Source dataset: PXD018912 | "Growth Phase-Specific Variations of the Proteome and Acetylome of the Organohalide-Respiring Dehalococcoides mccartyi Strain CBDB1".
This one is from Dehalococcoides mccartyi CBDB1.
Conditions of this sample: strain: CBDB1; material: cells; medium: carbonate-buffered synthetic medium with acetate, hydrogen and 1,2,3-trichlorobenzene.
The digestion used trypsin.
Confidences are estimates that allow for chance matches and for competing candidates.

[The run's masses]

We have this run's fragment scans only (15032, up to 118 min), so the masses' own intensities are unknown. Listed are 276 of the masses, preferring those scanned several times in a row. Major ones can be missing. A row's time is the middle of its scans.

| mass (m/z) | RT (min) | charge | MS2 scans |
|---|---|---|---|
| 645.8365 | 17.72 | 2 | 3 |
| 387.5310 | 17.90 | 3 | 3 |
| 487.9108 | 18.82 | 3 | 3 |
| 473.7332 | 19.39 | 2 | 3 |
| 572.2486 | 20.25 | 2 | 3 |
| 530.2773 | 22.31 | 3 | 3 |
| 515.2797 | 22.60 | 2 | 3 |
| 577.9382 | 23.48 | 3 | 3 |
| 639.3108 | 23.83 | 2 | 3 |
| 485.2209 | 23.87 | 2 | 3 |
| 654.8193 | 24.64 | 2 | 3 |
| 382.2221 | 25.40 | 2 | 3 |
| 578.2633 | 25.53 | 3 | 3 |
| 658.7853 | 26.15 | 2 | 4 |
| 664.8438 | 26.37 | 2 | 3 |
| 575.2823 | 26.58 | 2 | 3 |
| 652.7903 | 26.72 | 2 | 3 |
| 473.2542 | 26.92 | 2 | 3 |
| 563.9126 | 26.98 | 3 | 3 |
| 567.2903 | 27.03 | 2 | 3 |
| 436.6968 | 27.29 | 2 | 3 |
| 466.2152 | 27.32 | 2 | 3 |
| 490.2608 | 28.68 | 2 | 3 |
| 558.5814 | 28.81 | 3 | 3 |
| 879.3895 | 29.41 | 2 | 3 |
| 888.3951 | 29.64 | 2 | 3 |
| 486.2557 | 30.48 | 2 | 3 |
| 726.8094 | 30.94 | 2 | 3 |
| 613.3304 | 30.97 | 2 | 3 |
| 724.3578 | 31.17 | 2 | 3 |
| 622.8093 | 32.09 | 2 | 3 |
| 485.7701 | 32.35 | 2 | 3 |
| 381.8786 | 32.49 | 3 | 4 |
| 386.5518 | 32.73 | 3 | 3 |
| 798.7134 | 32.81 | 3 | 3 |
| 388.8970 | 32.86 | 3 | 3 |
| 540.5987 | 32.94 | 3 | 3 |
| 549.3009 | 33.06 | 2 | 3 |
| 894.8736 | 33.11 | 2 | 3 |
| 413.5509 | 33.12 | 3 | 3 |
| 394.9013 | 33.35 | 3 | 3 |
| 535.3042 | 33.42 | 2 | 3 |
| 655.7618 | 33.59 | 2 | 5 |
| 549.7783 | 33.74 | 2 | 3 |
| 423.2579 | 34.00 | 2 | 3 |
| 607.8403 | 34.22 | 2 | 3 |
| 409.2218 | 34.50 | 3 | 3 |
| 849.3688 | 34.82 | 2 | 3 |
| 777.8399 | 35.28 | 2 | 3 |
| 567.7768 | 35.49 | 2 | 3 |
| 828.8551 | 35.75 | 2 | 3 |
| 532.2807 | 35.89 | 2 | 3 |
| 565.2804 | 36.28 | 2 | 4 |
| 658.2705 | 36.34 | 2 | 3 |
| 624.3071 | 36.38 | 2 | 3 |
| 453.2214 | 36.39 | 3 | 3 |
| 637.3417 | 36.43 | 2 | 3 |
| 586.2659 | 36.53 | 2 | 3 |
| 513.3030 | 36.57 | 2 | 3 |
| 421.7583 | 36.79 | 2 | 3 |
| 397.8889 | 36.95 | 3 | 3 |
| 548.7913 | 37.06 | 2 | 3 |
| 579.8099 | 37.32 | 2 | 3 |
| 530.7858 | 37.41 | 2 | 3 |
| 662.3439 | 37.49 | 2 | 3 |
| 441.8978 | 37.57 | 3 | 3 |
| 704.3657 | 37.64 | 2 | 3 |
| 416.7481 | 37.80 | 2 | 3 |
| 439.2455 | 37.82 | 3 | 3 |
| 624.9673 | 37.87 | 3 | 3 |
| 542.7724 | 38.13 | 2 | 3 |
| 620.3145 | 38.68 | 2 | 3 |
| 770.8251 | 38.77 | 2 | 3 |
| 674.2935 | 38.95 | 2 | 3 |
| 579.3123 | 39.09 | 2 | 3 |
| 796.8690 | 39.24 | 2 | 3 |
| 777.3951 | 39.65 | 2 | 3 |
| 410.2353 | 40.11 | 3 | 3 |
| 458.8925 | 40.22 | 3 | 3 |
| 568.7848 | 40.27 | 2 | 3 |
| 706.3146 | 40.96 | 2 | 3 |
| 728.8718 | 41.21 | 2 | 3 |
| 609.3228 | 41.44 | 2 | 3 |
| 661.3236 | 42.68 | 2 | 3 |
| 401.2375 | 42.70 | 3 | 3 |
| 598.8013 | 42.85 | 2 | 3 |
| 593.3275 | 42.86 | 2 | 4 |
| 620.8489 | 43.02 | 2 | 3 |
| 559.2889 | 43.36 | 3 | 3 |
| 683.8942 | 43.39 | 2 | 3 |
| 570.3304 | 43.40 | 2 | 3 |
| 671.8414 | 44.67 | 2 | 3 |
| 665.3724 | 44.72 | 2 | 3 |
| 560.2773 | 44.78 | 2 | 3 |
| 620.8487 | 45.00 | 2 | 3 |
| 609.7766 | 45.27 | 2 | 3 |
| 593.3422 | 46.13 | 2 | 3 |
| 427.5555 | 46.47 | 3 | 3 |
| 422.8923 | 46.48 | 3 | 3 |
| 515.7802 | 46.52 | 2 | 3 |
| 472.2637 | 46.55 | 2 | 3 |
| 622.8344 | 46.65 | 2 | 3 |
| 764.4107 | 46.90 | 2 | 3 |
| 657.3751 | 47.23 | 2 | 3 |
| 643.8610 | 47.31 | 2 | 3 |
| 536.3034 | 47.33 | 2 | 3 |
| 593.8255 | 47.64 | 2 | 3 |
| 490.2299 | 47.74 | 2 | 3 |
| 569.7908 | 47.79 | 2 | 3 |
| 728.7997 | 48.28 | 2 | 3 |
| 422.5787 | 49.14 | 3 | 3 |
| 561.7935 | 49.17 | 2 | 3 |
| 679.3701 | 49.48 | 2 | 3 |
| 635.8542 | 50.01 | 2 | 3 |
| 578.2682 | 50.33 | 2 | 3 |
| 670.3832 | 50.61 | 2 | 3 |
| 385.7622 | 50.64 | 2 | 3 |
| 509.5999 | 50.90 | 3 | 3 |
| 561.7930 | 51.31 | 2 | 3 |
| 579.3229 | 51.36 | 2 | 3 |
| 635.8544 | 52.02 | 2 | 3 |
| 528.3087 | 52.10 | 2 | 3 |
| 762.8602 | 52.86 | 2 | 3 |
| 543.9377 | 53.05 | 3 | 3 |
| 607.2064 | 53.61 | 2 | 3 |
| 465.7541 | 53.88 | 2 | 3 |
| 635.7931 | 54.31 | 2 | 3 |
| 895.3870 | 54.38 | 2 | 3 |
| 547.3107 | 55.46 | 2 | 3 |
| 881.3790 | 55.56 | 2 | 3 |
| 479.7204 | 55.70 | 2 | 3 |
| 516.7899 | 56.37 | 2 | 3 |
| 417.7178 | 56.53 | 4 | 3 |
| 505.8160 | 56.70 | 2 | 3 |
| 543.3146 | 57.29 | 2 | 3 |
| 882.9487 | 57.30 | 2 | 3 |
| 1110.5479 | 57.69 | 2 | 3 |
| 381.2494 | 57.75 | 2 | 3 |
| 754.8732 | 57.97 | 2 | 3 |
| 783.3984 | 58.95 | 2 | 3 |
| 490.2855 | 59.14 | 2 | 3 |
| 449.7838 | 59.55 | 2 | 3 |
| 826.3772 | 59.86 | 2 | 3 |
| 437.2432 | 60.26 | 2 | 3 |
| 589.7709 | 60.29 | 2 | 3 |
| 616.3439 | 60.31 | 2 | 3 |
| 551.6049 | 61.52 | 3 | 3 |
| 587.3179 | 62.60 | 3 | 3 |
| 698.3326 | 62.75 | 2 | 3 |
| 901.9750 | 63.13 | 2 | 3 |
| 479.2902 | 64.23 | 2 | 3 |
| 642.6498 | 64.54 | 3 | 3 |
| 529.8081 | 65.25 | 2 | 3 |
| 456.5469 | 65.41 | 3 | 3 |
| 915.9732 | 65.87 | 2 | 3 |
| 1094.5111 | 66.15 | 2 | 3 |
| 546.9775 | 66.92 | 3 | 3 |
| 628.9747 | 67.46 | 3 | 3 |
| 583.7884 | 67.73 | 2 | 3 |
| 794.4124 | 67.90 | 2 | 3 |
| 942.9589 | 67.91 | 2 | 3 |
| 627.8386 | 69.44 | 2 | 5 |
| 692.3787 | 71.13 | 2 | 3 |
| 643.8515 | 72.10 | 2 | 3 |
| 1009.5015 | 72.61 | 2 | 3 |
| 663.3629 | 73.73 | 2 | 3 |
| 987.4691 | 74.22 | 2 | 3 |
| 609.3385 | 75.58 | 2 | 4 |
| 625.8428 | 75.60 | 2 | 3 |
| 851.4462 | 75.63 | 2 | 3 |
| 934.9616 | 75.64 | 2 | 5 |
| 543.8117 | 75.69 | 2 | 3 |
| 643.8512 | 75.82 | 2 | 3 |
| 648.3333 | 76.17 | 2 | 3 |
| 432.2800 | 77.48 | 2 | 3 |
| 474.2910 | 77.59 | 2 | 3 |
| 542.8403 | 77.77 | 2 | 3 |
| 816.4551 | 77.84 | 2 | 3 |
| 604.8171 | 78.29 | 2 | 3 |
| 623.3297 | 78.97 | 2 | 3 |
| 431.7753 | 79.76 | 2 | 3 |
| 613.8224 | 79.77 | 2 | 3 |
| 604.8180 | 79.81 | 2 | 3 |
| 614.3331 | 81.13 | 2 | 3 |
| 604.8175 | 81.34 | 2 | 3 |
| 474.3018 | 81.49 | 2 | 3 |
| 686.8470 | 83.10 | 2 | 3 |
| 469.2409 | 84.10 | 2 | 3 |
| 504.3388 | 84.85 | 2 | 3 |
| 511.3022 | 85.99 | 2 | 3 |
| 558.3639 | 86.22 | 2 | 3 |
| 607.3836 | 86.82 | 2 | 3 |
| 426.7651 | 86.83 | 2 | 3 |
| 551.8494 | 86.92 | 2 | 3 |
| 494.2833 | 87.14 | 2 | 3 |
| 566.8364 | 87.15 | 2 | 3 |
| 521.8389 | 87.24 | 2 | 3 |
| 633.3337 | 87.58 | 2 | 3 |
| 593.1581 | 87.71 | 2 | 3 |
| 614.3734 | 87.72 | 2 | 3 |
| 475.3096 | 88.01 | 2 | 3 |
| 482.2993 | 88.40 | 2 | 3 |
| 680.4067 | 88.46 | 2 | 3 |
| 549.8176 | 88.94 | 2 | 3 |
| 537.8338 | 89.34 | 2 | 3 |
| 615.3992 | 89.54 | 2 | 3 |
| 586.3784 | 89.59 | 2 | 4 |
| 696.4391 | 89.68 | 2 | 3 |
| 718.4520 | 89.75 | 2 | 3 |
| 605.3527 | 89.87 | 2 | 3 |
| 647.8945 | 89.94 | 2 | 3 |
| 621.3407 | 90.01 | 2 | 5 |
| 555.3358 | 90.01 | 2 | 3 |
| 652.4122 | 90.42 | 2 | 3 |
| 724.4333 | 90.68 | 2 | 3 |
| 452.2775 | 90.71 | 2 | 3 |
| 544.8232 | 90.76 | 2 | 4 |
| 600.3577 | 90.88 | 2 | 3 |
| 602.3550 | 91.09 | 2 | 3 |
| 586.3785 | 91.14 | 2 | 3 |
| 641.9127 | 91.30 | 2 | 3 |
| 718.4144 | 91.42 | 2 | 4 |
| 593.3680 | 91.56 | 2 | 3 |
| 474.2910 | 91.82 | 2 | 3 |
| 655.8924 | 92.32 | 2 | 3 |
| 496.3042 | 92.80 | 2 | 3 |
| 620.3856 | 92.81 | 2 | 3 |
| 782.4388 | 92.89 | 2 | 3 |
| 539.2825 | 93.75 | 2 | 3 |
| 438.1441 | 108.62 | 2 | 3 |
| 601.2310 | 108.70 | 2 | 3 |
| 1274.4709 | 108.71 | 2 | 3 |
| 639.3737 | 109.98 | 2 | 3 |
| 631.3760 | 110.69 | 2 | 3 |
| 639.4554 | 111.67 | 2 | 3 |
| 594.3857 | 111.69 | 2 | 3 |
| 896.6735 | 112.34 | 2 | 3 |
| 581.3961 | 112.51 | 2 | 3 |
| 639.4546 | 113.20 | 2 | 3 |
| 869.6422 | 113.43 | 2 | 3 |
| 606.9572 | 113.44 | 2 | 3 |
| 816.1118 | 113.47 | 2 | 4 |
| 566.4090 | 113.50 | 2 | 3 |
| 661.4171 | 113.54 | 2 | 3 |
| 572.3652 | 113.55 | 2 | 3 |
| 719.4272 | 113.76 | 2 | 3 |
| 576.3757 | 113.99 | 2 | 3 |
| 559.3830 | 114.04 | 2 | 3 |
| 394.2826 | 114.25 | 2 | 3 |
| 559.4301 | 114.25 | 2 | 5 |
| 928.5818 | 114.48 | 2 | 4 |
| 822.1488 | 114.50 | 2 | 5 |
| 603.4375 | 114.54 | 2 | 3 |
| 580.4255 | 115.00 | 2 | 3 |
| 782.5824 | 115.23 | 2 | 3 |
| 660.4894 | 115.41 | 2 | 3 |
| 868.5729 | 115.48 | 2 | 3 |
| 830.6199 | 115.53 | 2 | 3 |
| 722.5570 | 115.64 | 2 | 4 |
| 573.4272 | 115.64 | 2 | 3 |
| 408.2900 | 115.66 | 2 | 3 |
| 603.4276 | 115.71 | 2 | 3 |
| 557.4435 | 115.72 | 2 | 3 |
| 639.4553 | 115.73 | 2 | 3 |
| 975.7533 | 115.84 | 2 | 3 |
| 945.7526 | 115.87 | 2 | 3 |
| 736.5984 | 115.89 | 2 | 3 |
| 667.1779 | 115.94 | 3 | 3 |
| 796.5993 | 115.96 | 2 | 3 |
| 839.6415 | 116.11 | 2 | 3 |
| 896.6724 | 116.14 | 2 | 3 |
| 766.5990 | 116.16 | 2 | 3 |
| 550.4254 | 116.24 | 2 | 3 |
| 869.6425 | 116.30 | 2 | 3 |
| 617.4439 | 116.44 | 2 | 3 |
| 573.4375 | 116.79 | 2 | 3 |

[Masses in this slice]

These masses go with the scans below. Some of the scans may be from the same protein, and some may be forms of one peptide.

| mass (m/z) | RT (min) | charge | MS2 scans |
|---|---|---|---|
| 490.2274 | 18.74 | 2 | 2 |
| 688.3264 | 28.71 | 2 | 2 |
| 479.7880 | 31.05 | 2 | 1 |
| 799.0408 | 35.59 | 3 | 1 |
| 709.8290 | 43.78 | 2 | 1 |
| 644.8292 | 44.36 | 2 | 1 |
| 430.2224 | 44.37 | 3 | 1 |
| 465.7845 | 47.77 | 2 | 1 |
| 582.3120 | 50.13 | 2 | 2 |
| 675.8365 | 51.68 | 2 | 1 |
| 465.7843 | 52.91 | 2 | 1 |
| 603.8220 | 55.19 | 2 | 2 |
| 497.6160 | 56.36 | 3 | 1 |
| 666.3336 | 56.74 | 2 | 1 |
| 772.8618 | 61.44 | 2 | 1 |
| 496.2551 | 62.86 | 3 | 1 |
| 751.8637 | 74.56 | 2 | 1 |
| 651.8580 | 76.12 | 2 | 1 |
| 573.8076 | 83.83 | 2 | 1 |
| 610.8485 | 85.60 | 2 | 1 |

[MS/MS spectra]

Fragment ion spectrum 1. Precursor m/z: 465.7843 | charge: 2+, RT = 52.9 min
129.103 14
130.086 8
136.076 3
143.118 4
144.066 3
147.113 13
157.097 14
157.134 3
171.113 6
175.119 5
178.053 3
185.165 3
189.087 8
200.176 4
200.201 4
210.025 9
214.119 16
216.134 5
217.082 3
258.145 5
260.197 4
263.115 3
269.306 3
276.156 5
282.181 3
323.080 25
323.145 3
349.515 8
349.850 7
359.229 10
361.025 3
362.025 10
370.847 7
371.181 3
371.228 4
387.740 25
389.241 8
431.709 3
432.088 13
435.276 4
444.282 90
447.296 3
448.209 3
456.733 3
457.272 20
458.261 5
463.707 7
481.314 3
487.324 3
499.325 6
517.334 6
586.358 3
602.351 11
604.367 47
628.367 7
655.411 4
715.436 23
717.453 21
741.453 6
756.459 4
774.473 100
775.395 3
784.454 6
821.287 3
Assigned peaks: 147.11 -> y1 +K; 276.16 -> y2 +E; 389.24 -> y3 +L; 517.33 -> y4 +K; 604.37 -> y5 +S; 717.45 -> y6 +L; 359.23 -> y6²⁺; 774.47 -> y7 +G; 387.74 -> y7²⁺; 157.10 -> b1 +(+43.01)-L; 214.12 -> b2 +G; 655.41 -> b6; 784.45 -> b7 +E; 130.09 -> y1-NH3; 258.15 -> y2-H2O; 371.23 -> y3-H2O; 499.33 -> y4-H2O; 586.36 -> y5-H2O; 756.46 -> y7-H2O; 129.10 -> a1; 457.27 -> p-NH3²⁺; 143.12 -> int. GL-CO; 171.11 -> int. GL; 216.13 -> int. SK; 458.26 -> int. SKLE
What it could be: {"(+43.01)-LGLSKLEK": 0.85, "something else": 0.15}

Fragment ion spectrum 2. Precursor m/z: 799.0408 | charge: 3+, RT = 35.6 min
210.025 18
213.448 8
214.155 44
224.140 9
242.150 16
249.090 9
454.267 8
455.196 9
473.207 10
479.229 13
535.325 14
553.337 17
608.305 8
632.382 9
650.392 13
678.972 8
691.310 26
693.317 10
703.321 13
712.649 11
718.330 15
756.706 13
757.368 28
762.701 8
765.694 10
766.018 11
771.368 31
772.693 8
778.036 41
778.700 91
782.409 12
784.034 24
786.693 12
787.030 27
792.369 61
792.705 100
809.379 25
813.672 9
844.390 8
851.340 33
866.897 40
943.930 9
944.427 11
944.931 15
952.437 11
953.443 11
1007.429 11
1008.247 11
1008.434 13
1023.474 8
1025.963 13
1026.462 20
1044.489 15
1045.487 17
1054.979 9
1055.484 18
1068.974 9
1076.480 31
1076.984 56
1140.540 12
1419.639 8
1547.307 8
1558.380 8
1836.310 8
Assigned peaks: -
What it could be: none found

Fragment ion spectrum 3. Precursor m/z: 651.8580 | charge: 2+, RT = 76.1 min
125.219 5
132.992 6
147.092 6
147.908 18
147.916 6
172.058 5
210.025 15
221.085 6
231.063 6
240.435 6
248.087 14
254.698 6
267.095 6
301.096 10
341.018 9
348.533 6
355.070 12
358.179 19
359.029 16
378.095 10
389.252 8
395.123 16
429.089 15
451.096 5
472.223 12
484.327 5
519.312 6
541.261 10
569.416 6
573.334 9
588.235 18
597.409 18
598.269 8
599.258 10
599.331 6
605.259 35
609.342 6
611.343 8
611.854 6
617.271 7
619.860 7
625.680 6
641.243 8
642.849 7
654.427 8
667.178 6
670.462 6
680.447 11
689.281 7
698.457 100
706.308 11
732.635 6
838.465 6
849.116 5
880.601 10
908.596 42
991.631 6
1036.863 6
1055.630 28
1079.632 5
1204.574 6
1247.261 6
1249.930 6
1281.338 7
Assigned peaks: 248.09 -> y2 +ND; 395.12 -> y3 +M(+15.99); 605.26 -> y5 +PL; 706.31 -> y6 +T; 484.33 -> b4; 597.41 -> b5 +L; 698.46 -> b6 +T; 908.60 -> b8 +PL; 1055.63 -> b9 +M(+15.99); 231.06 -> y2-NH3; 378.10 -> y3-NH3; 541.26 -> y5-CH4SO; 588.24 -> y5-NH3; 689.28 -> y6-NH3; 680.45 -> b6-H2O; 389.25 -> b7-H2O²⁺; 991.63 -> b9-CH4SO; 519.31 -> b9-H2O²⁺; 569.42 -> a5; 670.46 -> a6; 880.60 -> a8; 619.86 -> p-CH4SO²⁺; 642.85 -> p-H2O²⁺; 358.18 -> int. PLM(+15.99); 472.22 -> int. PLM(+15.99)N
What it could be: {"RLLTLTPLM(+15.99)ND": 0.99}

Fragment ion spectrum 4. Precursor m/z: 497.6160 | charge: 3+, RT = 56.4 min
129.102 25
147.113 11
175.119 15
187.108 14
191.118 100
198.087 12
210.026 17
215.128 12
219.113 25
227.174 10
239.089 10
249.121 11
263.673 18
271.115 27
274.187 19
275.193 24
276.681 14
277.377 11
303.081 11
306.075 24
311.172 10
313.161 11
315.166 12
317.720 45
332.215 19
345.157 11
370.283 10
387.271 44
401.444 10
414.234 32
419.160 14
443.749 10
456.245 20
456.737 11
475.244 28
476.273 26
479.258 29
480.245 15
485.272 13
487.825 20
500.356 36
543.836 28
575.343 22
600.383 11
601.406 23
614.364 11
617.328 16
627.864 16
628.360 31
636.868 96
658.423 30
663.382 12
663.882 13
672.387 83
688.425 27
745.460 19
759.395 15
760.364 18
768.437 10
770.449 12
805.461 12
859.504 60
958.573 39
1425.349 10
Assigned peaks: 175.12 -> y1 +R; 274.19 -> y2 +V; 387.27 -> y3 +I; 500.36 -> y4 +I; 601.41 -> y5 +T; 658.42 -> y6 +G; 745.46 -> y7 +S; 859.50 -> y8 +N; 958.57 -> y9 +V; 543.84 -> y10²⁺ +K; 636.87 -> y12²⁺ +GE; 672.39 -> y13²⁺ +A; 219.11 -> b2 +FA; 627.86 -> y12-H2O²⁺; 628.36 -> y12-NH3²⁺; 663.38 -> y13-H2O²⁺; 663.88 -> y13-NH3²⁺; 191.12 -> a2; 227.17 -> int. II; 315.17 -> int. GEK; 414.23 -> int. GEKV
What it could be: {"FAGEKVNSGTIIVR": 0.99}

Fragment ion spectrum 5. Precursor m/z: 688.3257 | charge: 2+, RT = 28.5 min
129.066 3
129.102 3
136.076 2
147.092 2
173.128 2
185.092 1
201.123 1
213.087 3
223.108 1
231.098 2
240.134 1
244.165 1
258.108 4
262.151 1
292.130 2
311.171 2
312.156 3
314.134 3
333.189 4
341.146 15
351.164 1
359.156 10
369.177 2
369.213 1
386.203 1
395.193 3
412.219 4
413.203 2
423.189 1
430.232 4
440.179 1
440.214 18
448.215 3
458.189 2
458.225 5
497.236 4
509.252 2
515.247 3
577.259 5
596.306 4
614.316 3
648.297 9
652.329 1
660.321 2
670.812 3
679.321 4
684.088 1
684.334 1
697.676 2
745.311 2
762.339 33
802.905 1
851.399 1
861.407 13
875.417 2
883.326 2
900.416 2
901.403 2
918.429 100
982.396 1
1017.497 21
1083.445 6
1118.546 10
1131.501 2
Assigned peaks: 262.15 -> y2 +SR; 333.19 -> y3 +A; 448.22 -> y4 +D; 577.26 -> y5 +E; 648.30 -> y6 +A; 762.34 -> y7 +N; 861.41 -> y8 +V; 918.43 -> y9 +G; 1017.50 -> y10 +V; 509.25 -> y10²⁺; 1118.55 -> y11 +T; 129.07 -> b2 +GA; 258.11 -> b3 +E; 359.16 -> b4 +T; 458.23 -> b5 +V; 515.25 -> b6 +G; 614.32 -> b7 +V; 745.31 -> y7-NH3; 900.42 -> y9-H2O; 901.40 -> y9-NH3; 341.15 -> b4-H2O; 440.21 -> b5-H2O; 497.24 -> b6-H2O; 596.31 -> b7-H2O; 430.23 -> a5; 679.32 -> p-H2O²⁺; 173.13 -> int. TV-CO; 201.12 -> int. TV; 213.09 -> int. ET-H2O; 231.10 -> int. ET
What it could be: {"GAETVGVNAEDASR": 0.99}

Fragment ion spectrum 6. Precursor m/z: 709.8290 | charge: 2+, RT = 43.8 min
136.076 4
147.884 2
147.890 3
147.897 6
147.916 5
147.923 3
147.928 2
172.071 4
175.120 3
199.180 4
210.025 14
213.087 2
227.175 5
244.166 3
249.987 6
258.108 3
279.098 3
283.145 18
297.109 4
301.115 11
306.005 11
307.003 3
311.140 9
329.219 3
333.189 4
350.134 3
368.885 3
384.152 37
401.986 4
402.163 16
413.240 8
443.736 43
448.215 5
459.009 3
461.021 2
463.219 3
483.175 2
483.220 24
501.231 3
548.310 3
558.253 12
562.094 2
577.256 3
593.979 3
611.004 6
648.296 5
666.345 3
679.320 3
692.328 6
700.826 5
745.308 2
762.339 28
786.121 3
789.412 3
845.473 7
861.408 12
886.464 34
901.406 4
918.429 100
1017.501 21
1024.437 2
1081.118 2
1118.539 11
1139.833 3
Compared with scan 5, this peptide measures about 43.01 Da heavier. Shared peaks include scan 5's y4, y5, y6, y7, y8, y9, y10 and y11. Moved by the same mass: scan 5's b2 to 172.07, b3 to 301.12, b4 to 402.16, b5 to 501.23, b6 to 558.25.
Assigned peaks: 175.12 -> y1 +R; 333.19 -> y3 +AS; 448.22 -> y4 +D; 577.26 -> y5 +E; 648.30 -> y6 +A; 762.34 -> y7 +N; 861.41 -> y8 +V; 918.43 -> y9 +G; 1017.50 -> y10 +V; 1118.54 -> y11 +T; 172.07 -> b2 +(+43.01)-GA; 301.12 -> b3 +E; 402.16 -> b4 +T; 501.23 -> b5 +V; 558.25 -> b6 +G; 745.31 -> y7-NH3; 901.41 -> y9-NH3; 384.15 -> b4-H2O; 483.22 -> b5-H2O; 700.83 -> p-H2O²⁺
What it could be: {"(+43.01)-GAETVGVNAEDASR": 0.90}

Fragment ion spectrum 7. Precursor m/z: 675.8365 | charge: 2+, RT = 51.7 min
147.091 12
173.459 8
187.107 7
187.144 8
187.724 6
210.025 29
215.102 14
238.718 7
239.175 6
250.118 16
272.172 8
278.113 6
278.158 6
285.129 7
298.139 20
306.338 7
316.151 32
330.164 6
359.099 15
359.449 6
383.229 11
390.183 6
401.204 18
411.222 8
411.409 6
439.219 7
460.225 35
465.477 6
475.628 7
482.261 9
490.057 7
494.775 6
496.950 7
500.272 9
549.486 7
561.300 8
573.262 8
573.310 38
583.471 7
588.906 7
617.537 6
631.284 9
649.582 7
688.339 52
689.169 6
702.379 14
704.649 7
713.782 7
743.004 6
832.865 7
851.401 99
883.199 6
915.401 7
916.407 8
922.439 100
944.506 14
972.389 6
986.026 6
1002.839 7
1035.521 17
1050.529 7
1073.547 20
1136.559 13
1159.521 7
Assigned peaks: 460.23 -> y4; 573.31 -> y5 +I; 688.34 -> y6 +D; 851.40 -> y7 +Y; 922.44 -> y8 +A; 1035.52 -> y9 +L; 1136.56 -> y10 +T; 215.10 -> b2 +VD; 316.15 -> b3 +T; 500.27 -> b5 +LA; 298.14 -> b3-H2O; 411.22 -> b4-H2O; 482.26 -> b5-H2O; 1159.52 -> b11-NH3; 187.11 -> a2; 330.16 -> int. DTL; 401.20 -> int. DTLA
What it could be: {"VDTLAYDIGNNR": 0.99}

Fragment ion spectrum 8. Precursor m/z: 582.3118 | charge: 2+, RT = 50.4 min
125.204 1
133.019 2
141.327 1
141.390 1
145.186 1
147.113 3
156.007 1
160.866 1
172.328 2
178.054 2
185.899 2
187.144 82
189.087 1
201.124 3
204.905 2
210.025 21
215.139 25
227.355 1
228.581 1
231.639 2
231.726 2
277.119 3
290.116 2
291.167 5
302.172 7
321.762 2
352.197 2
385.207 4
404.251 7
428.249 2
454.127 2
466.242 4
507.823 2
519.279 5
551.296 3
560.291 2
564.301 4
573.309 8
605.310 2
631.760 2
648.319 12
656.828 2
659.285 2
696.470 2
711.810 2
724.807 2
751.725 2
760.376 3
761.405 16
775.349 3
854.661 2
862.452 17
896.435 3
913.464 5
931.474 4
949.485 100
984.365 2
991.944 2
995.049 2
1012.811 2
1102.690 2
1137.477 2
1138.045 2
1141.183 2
Assigned peaks: 147.11 -> y1 +K; 291.17 -> y3 +GS; 404.25 -> y4 +I; 519.28 -> y5 +D; 648.32 -> y6 +E; 761.41 -> y7 +L; 862.45 -> y8 +T; 949.49 -> y9 +S; 215.14 -> b2 +TL; 302.17 -> b3 +S; 760.38 -> b7; 931.47 -> y9-H2O; 466.24 -> y9-H2O²⁺; 385.21 -> b4-H2O; 187.14 -> a2; 573.31 -> p-H2O²⁺; 189.09 -> int. ST; 201.12 -> int. LS
What it could be: {"TLSTLEDIGSK": 0.99}

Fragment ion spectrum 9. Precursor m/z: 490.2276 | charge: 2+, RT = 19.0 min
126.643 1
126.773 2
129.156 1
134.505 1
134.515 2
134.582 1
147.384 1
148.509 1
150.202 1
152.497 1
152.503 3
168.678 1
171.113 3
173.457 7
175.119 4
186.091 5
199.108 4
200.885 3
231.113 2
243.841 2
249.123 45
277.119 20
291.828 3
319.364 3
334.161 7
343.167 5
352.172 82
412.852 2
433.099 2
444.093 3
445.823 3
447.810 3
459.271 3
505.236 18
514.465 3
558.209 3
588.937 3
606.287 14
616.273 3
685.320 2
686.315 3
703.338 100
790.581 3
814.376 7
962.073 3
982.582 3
Assigned peaks: 175.12 -> y1 +R; 505.24 -> y4 +TND; 606.29 -> y5 +T; 703.34 -> y6 +P; 352.17 -> y6²⁺; 277.12 -> b2 +FE; 685.32 -> y6-H2O; 686.32 -> y6-NH3; 343.17 -> y6-H2O²⁺; 814.38 -> y7-H2O; 249.12 -> a2; 171.11 -> int. PT-CO; 199.11 -> int. PT
What it could be: {"FEPTTNDR": 0.98}

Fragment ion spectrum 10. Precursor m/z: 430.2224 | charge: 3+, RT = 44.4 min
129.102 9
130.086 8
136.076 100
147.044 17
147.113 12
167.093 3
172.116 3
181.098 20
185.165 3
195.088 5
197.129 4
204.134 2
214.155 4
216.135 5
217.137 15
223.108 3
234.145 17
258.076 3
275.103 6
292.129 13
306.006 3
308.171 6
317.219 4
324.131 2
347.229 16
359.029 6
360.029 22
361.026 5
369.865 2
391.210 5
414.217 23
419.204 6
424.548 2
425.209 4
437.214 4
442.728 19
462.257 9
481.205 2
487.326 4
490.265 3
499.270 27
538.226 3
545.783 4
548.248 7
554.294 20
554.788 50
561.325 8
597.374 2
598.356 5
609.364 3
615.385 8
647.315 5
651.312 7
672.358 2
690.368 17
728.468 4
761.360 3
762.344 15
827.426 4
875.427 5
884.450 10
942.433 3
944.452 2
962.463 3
Assigned peaks: 147.11 -> y1 +K; 234.15 -> y2 +S; 347.23 -> y3 +L; 462.26 -> y4 +D; 561.33 -> y5 +V; 690.37 -> y6 +E; 827.43 -> y7 +H; 414.22 -> y7²⁺; 884.45 -> y8 +G; 442.73 -> y8²⁺; 499.27 -> y9²⁺ +L; 292.13 -> b2 +YQ; 942.43 -> b8; 129.10 -> y1-H2O; 130.09 -> y1-NH3; 216.14 -> y2-H2O; 672.36 -> y6-H2O; 490.27 -> y9-H2O²⁺; 554.29 -> y10-H2O²⁺; 554.79 -> y10-NH3²⁺; 275.10 -> b2-NH3; 424.55 -> p-NH3³⁺; 167.09 -> int. GH-CO; 195.09 -> int. GH; 308.17 -> int. LGH; 324.13 -> int. GHE; 437.21 -> int. LGHE; 481.21 -> int. HEVD; 136.08 -> imm. Y
What it could be: {"YQLGHEVDLSK": 0.99}

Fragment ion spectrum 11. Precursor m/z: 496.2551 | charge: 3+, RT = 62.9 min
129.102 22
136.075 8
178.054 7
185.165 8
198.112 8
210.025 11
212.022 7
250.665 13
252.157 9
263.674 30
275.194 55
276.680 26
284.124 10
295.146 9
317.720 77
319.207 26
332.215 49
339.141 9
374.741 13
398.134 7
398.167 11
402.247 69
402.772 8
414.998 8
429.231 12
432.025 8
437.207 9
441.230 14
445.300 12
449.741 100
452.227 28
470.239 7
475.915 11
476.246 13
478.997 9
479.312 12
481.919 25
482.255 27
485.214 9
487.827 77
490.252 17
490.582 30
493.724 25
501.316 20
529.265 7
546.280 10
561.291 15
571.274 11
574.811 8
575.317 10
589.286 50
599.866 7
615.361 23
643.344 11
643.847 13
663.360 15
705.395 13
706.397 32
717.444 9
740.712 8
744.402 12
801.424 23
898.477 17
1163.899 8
Assigned peaks: 402.25 -> y4; 501.32 -> y5 +V; 615.36 -> y6 +N; 744.40 -> y7 +E; 801.42 -> y8 +G; 898.48 -> y9 +P; 449.74 -> y9²⁺; 574.81 -> y11²⁺ +IH; 643.34 -> y12²⁺ +H; 429.23 -> y12³⁺; 339.14 -> b3 +(+43.01)-GTH; 452.23 -> b4 +I; 589.29 -> b5 +H; 295.15 -> b5²⁺; 493.72 -> b9²⁺; 441.23 -> y9-NH3²⁺; 571.27 -> b5-H2O; 485.21 -> b9-NH3²⁺; 561.29 -> a5; 490.25 -> p-H2O³⁺; 490.58 -> p-NH3³⁺; 284.12 -> int. PGE; 398.17 -> int. PGEN; 575.32 -> y11²⁺ iso1; 643.85 -> y12²⁺ iso1
What it could be: {"(+43.01)-GTHIHPGENVGLGR": 0.75, "something else": 0.25}

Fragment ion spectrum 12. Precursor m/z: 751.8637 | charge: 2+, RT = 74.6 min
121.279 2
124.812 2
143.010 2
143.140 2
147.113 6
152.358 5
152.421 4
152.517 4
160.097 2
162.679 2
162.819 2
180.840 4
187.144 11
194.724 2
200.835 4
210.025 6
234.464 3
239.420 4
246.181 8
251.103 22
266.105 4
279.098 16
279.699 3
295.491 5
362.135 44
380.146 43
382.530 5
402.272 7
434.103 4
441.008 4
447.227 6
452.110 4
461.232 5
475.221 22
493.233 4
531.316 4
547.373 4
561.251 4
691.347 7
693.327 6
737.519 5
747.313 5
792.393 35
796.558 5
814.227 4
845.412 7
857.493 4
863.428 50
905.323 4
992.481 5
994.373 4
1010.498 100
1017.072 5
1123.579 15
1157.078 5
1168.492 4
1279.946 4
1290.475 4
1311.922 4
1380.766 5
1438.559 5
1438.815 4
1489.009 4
Assigned peaks: 147.11 -> y1 +K; 246.18 -> y2 +V; 402.27 -> y4 +GV; 531.32 -> y5 +E; 691.35 -> y6 +C(+57.02); 792.39 -> y7 +T; 863.43 -> y8 +A; 1010.50 -> y9 +F; 1123.58 -> y10 +I; 279.10 -> b2 +DY; 380.15 -> b3 +T; 493.23 -> b4 +I; 845.41 -> y8-H2O; 992.48 -> y9-H2O; 362.14 -> b3-H2O; 475.22 -> b4-H2O; 693.33 -> b6-H2O; 251.10 -> a2
What it could be: {"DYTIFATC(+57.02)EGVVK": 0.99}

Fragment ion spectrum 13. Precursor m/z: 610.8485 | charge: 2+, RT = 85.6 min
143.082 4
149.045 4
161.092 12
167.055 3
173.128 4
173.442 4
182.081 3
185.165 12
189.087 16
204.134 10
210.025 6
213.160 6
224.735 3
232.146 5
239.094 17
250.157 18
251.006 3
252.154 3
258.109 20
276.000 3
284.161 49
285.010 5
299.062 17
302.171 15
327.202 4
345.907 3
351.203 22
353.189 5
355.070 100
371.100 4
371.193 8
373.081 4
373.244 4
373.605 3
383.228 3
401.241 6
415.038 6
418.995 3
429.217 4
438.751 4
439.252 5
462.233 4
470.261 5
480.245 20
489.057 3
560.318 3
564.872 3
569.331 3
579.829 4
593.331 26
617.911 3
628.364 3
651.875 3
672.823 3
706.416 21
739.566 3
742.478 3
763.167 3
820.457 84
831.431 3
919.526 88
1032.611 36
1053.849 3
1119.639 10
Assigned peaks: 204.13 -> y2 +GK; 351.20 -> y3 +F; 480.25 -> y4 +E; 593.33 -> y5 +I; 706.42 -> y6 +L; 820.46 -> y7 +N; 919.53 -> y8 +V; 1032.61 -> y9 +I; 1119.64 -> y10 +S; 189.09 -> b2 +TS; 302.17 -> b3 +I; 401.24 -> b4 +V; 628.36 -> b6 +NL; 462.23 -> y4-H2O; 284.16 -> b3-H2O; 383.23 -> b4-H2O; 161.09 -> a2; 373.24 -> a4; 185.17 -> int. IV-CO; 213.16 -> int. IV; 327.20 -> int. IVN; 470.26 -> int. NLIE
What it could be: {"TSIVNLIEFGK": 0.50, "TSIVNLLEFGK": 0.50}
Leucine and isoleucine cannot be told apart here.

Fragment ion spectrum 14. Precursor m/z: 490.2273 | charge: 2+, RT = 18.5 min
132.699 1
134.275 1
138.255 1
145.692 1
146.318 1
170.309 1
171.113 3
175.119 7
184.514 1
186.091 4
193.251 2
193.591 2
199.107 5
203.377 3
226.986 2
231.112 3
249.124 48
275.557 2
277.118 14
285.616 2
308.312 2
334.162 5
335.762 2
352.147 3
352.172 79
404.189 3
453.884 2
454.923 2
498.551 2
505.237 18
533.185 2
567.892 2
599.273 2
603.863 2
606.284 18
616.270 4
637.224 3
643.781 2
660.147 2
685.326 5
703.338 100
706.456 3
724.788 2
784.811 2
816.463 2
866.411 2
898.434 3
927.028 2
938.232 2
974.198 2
Same precursor as scan 9. Shared peaks include scan 9's b2, y1, y4, y5, y6 and y6²⁺.
Assigned peaks: 175.12 -> y1 +R; 404.19 -> y3 +ND; 505.24 -> y4 +T; 606.28 -> y5 +T; 703.34 -> y6 +P; 352.17 -> y6²⁺; 277.12 -> b2 +FE; 685.33 -> y6-H2O; 249.12 -> a2; 171.11 -> int. PT-CO; 199.11 -> int. PT
What it could be: {"FEPTTNDR": 0.99}

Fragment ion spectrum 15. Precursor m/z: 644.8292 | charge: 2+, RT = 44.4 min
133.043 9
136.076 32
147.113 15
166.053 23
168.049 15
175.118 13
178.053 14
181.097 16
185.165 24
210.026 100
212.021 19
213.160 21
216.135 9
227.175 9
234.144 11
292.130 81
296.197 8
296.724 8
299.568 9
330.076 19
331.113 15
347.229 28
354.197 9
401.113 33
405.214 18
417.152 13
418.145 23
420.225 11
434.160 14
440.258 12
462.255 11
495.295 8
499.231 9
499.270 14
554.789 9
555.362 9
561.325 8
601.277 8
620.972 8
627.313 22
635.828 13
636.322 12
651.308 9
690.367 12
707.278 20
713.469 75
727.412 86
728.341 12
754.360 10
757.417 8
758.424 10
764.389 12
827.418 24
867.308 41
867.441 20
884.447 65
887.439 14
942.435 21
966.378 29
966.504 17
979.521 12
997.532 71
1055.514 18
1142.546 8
The same neutral mass as scan 10, in a different charge state and at about the same time. The peaks in common include scan 10's y1, y2, y3, y4, y5, y6, y8 and y9²⁺.
Assigned peaks: 147.11 -> y1 +K; 234.14 -> y2 +S; 347.23 -> y3 +L; 462.26 -> y4 +D; 561.33 -> y5 +V; 690.37 -> y6 +E; 884.45 -> y8 +GH; 997.53 -> y9 +L; 499.27 -> y9²⁺; 292.13 -> b2 +YQ; 405.21 -> b3 +L; 728.34 -> b6 +GHE; 942.44 -> b8 +VD; 1055.51 -> b9 +L; 1142.55 -> b10 +S; 216.14 -> y2-H2O; 979.52 -> y9-H2O; 554.79 -> y10-NH3²⁺; 635.83 -> p-H2O²⁺; 636.32 -> p-NH3²⁺; 136.08 -> imm. Y
What it could be: {"YQLGHEVDLSK": 0.99}

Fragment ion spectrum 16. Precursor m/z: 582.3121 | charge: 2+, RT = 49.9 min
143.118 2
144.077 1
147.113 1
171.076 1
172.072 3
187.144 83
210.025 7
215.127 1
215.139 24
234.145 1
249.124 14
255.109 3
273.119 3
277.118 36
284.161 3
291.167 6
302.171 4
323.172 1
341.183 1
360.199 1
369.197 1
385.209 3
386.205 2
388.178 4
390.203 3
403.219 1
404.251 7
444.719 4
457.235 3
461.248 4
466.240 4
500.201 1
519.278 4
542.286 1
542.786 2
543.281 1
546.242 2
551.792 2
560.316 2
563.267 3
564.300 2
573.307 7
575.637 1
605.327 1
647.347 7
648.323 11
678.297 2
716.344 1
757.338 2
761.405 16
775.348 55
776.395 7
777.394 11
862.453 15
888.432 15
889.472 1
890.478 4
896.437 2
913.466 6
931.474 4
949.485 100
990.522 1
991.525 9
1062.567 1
Same precursor as scan 8. Shared peaks include that scan's y1, y3, y4, y5, y6, y7, y8 and y9.
Assigned peaks: 147.11 -> y1 +K; 234.15 -> y2 +S; 291.17 -> y3 +G; 404.25 -> y4 +I; 519.28 -> y5 +D; 648.32 -> y6 +E; 761.41 -> y7 +L; 862.45 -> y8 +T; 949.49 -> y9 +S; 1062.57 -> y10 +L; 215.14 -> b2 +TL; 302.17 -> b3 +S; 403.22 -> b4 +T; 931.47 -> y9-H2O; 466.24 -> y9-H2O²⁺; 284.16 -> b3-H2O; 385.21 -> b4-H2O; 187.14 -> a2; 573.31 -> p-H2O²⁺
What it could be: {"TLSTLEDIGSK": 0.99}

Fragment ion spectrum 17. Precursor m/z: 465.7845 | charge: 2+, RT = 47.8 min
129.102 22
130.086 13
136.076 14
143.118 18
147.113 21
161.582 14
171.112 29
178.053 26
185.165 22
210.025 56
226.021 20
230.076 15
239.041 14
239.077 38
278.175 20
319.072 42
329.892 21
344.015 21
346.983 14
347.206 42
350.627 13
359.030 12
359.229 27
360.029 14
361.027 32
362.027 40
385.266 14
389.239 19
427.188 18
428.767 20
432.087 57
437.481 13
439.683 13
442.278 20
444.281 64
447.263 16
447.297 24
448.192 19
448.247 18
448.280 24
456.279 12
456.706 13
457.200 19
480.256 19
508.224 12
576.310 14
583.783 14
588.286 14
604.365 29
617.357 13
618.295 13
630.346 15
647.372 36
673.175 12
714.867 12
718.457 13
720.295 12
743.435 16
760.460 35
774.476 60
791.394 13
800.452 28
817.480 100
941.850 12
Assigned peaks: 147.11 -> y1 +K; 389.24 -> y3 +LE; 647.37 -> y5 +SK(+43.01); 760.46 -> y6 +L; 817.48 -> y7 +G; 171.11 -> b2 +LG; 129.10 -> y1-H2O; 130.09 -> y1-NH3; 630.35 -> y5-NH3; 743.44 -> y6-NH3; 800.45 -> y7-NH3; 143.12 -> a2
What it could be: {"LGLSK(+43.01)LEK": 0.90}

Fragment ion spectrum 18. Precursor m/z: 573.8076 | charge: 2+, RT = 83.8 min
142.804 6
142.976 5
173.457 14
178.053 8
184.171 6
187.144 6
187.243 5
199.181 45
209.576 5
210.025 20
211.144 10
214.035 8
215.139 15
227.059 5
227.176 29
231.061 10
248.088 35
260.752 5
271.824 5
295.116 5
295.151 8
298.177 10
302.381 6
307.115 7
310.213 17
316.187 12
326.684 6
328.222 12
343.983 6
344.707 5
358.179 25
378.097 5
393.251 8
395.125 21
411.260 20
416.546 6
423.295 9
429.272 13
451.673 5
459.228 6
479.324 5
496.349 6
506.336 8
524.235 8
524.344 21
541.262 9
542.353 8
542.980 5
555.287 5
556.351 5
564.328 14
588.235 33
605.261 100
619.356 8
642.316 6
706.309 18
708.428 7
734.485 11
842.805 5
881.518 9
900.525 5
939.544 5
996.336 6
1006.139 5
Compared with scan 3, the neutral mass is about 156.10 Da lighter. Recurring here: scan 3's y2, y3, y5 and y6. Shifted by that mass: that scan's b4 to 328.22 (b3 here), b6 to 542.35 (b5 here).
Assigned peaks: 248.09 -> y2 +ND; 395.13 -> y3 +M(+15.99); 605.26 -> y5 +PL; 706.31 -> y6 +T; 227.18 -> b2 +LL; 328.22 -> b3 +T; 542.35 -> b5 +LT; 231.06 -> y2-NH3; 378.10 -> y3-NH3; 541.26 -> y5-CH4SO; 588.24 -> y5-NH3; 310.21 -> b3-H2O; 423.30 -> b4-H2O; 524.34 -> b5-H2O; 734.49 -> b7-H2O; 881.52 -> b8-H2O; 199.18 -> a2; 187.14 -> int. LT-CO; 211.14 -> int. PL; 215.14 -> int. LT; 298.18 -> int. TLT-H2O; 316.19 -> int. TLT; 358.18 -> int. PLM(+15.99); 429.27 -> int. LTLT; 459.23 -> int. TPLM(+15.99)
What it could be: {"LLTLTPLM(+15.99)ND": 0.99}

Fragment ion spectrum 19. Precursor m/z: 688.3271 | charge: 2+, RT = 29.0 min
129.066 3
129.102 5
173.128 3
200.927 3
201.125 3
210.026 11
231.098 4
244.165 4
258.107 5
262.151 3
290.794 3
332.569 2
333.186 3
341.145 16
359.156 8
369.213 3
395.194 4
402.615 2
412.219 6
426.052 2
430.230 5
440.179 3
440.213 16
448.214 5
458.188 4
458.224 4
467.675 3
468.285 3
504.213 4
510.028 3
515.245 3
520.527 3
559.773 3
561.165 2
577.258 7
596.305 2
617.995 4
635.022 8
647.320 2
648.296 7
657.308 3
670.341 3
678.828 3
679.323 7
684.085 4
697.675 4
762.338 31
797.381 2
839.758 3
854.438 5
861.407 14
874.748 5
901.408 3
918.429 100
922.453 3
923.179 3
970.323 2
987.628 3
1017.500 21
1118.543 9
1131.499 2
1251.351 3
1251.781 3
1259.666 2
The same precursor as scan 5. Shared peaks include that scan's y4, y5, y6, y7, y8, y9, y10 and y11.
Assigned peaks: 262.15 -> y2 +SR; 333.19 -> y3 +A; 448.21 -> y4 +D; 577.26 -> y5 +E; 648.30 -> y6 +A; 762.34 -> y7 +N; 861.41 -> y8 +V; 918.43 -> y9 +G; 1017.50 -> y10 +V; 1118.54 -> y11 +T; 559.77 -> y11²⁺; 129.07 -> b2 +GA; 258.11 -> b3 +E; 359.16 -> b4 +T; 458.22 -> b5 +V; 515.25 -> b6 +G; 901.41 -> y9-NH3; 341.15 -> b4-H2O; 440.21 -> b5-H2O; 596.31 -> b7-H2O; 430.23 -> a5; 679.32 -> p-H2O²⁺; 173.13 -> int. TV-CO; 201.13 -> int. TV; 231.10 -> int. ET
What it could be: {"GAETVGVNAEDASR": 0.99}

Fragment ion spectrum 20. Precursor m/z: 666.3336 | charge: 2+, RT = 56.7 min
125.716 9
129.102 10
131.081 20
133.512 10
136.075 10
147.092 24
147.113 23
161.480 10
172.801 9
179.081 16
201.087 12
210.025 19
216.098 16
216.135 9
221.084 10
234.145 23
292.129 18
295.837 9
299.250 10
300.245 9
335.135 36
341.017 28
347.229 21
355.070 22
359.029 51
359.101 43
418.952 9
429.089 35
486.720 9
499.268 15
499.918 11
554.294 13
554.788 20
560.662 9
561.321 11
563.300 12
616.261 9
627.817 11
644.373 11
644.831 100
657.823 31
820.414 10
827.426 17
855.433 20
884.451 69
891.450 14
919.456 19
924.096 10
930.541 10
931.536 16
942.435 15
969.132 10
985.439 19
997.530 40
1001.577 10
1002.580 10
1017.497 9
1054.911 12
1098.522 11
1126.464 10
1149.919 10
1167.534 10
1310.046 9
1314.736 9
Against scan 10, this peptide measures about 43.01 Da heavier. Recurring here: scan 10's y1, y2, y3, y5, y7, y8 and y9²⁺. Moved by the same mass: scan 10's b2 to 335.14, b8 to 985.44.
Assigned peaks: 147.11 -> y1 +K; 234.15 -> y2 +S; 347.23 -> y3 +L; 561.32 -> y5 +VD; 827.43 -> y7 +HE; 884.45 -> y8 +G; 997.53 -> y9 +L; 499.27 -> y9²⁺; 563.30 -> y10²⁺ +Q; 335.14 -> b2 +(+43.01)-YQ; 985.44 -> b8; 1098.52 -> b9 +L; 129.10 -> y1-H2O; 216.14 -> y2-H2O; 554.29 -> y10-H2O²⁺; 554.79 -> y10-NH3²⁺; 1167.53 -> b10-H2O; 179.08 -> a1; 657.82 -> p-NH3²⁺; 136.08 -> imm. Y
What it could be: {"(+43.01)-YQLGHEVDLSK": 0.80, "something else": 0.20}

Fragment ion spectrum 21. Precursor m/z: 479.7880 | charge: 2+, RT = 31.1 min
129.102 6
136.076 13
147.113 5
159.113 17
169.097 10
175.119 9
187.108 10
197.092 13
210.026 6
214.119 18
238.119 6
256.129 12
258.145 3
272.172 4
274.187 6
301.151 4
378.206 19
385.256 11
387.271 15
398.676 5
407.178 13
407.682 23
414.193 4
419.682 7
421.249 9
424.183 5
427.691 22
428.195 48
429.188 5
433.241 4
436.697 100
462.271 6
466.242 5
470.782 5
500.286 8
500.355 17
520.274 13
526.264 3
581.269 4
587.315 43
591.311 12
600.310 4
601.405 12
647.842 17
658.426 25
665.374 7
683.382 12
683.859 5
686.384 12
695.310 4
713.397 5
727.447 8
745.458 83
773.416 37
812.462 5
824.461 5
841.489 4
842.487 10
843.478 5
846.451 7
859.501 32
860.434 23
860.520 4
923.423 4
Against scan 4, the neutral mass is about 532.26 Da lighter. Recurring here: that scan's y1, y2, y3, y4, y5, y6, y7 and y8.
Assigned peaks: 175.12 -> y1 +R; 274.19 -> y2 +V; 387.27 -> y3 +I; 500.36 -> y4 +I; 601.41 -> y5 +T; 658.43 -> y6 +G; 745.46 -> y7 +S; 859.50 -> y8 +N; 214.12 -> b2 +VN; 301.15 -> b3 +S; 727.45 -> y7-H2O; 841.49 -> y8-H2O; 421.25 -> y8-H2O²⁺; 197.09 -> b2-NH3; 470.78 -> p-H2O²⁺
What it could be: {"VNSGTIIVR": 0.99}

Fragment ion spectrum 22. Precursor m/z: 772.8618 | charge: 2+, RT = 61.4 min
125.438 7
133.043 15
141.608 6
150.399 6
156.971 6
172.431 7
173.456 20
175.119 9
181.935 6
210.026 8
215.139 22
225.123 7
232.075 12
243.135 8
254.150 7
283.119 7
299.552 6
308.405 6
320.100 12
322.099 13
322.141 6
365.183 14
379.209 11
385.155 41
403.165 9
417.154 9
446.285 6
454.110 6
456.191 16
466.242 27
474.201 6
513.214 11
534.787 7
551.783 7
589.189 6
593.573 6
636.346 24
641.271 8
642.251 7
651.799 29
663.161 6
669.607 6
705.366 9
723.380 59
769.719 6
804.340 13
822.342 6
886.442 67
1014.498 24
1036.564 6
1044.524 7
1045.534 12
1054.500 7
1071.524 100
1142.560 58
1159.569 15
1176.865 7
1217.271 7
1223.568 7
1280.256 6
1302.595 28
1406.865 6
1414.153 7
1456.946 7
Assigned peaks: 175.12 -> y1 +R; 379.21 -> y3 +GF; 466.24 -> y4 +S; 636.35 -> y6 +GI; 723.38 -> y7 +S; 886.44 -> y8 +Y; 1014.50 -> y9 +Q; 1071.52 -> y10 +G; 1142.56 -> y11 +A; 1302.60 -> y12 +C(+57.02); 651.80 -> y12²⁺; 243.14 -> b2 +EI; 403.17 -> b3 +C(+57.02); 474.20 -> b4 +A; 822.34 -> b7 +GQY; 705.37 -> y7-H2O; 1054.50 -> y10-NH3; 225.12 -> b2-H2O; 385.16 -> b3-H2O; 456.19 -> b4-H2O; 513.21 -> b5-H2O; 641.27 -> b6-H2O; 642.25 -> b6-NH3; 804.34 -> b7-H2O; 215.14 -> a2; 232.08 -> int. C(+57.02)A; 417.15 -> int. C(+57.02)AGQ; 133.04 -> imm. C(cam)
What it could be: {"EIC(+57.02)AGQYSGISGFR": 0.99}

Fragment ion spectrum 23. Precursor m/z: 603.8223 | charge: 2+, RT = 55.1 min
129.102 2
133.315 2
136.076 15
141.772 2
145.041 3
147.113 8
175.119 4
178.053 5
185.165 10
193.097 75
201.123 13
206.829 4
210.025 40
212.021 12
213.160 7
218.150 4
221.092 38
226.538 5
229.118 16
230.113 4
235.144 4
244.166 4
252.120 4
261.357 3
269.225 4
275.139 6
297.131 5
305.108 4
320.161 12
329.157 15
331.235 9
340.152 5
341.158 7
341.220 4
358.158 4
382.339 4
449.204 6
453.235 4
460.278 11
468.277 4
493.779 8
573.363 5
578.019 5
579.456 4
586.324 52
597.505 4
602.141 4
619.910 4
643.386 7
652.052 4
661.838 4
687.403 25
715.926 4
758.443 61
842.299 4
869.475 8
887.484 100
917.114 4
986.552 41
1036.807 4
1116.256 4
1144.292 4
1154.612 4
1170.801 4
Assigned peaks: 147.11 -> y1 +K; 218.15 -> y2 +A; 331.24 -> y3 +L; 460.28 -> y4 +E; 573.36 -> y5 +L; 687.40 -> y6 +N; 758.44 -> y7 +A; 887.48 -> y8 +E; 986.55 -> y9 +V; 493.78 -> y9²⁺; 221.09 -> b2 +GY; 320.16 -> b3 +V; 449.20 -> b4 +E; 129.10 -> y1-H2O; 201.12 -> y2-NH3; 869.48 -> y8-H2O; 193.10 -> a2; 229.12 -> int. VE; 136.08 -> imm. Y
What it could be: {"GYVEANLELAK": 0.99}

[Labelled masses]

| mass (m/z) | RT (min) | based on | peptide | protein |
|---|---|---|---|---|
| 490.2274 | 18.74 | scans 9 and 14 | FEPTTNDR | rpmA |
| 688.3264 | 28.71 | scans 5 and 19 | GAETVGVNAEDASR | cbdbA1708 |
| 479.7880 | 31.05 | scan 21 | VNSGTIIVR | rpmA |
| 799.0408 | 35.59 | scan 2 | not assigned | - |
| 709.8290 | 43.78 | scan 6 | (+43.01)-GAETVGVNAEDASR | cbdbA1708 |
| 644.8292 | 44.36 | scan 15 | YQLGHEVDLSK | cbdbA1708 |
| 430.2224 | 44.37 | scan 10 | YQLGHEVDLSK | cbdbA1708 |
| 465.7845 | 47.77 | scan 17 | LGLSK(+43.01)LEK | cbdbA1708 |
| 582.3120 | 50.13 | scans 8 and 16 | TLSTLEDIGSK | 3-dehydroquinate synthase (A0A142VA00) |
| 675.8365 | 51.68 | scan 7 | VDTLAYDIGNNR | 3-dehydroquinate synthase (A0A142VA00) |
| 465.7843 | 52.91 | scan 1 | (+43.01)-LGLSKLEK | cbdbA1708 |
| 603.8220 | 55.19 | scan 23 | GYVEANLELAK | cbdbA1708 |
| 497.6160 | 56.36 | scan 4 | FAGEKVNSGTIIVR | rpmA |
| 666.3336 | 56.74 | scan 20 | (+43.01)-YQLGHEVDLSK (uncertain) | cbdbA1708, if the peptide is right |
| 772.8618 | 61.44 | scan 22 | EIC(+57.02)AGQYSGISGFR | cbdbA1708 |
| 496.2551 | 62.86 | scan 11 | (+43.01)-GTHIHPGENVGLGR (uncertain) | rpmA, if the peptide is right |
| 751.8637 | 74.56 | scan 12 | DYTIFATC(+57.02)EGVVK | rpmA |
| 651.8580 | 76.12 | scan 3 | RLLTLTPLM(+15.99)ND | cbdbA1708 |
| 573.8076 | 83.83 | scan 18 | LLTLTPLM(+15.99)ND | cbdbA1708 |
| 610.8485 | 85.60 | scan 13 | TSIVNLIEFGK (I or L uncertain) | cbdbA1708 |

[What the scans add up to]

- Scans 1, 3, 5, 6, 10, 13, 15, 17, 18, 19, 22 and 23: 8 peptides of Citrate (Re)-synthase (cbdbA1708, P0DO96). These scans cover residues 20-27, 54-64, 136-160, 263-273, 340-353 and 405-415 of its 415 residues. Scan 20 may belong here too.
- Scans 4, 9, 12, 14 and 21: 4 peptides of Large ribosomal subunit protein bL27 (rpmA, Q3ZYN4). These scans cover residues 26-39 and 56-76 of its 84 residues. Scan 11 may belong here too.
- Scans 7, 8 and 16: 2 peptides of 3-dehydroquinate synthase (Dm11a5_0340, A0A142VA00). These scans cover residues 4-15 and 80-90 of its 364 residues.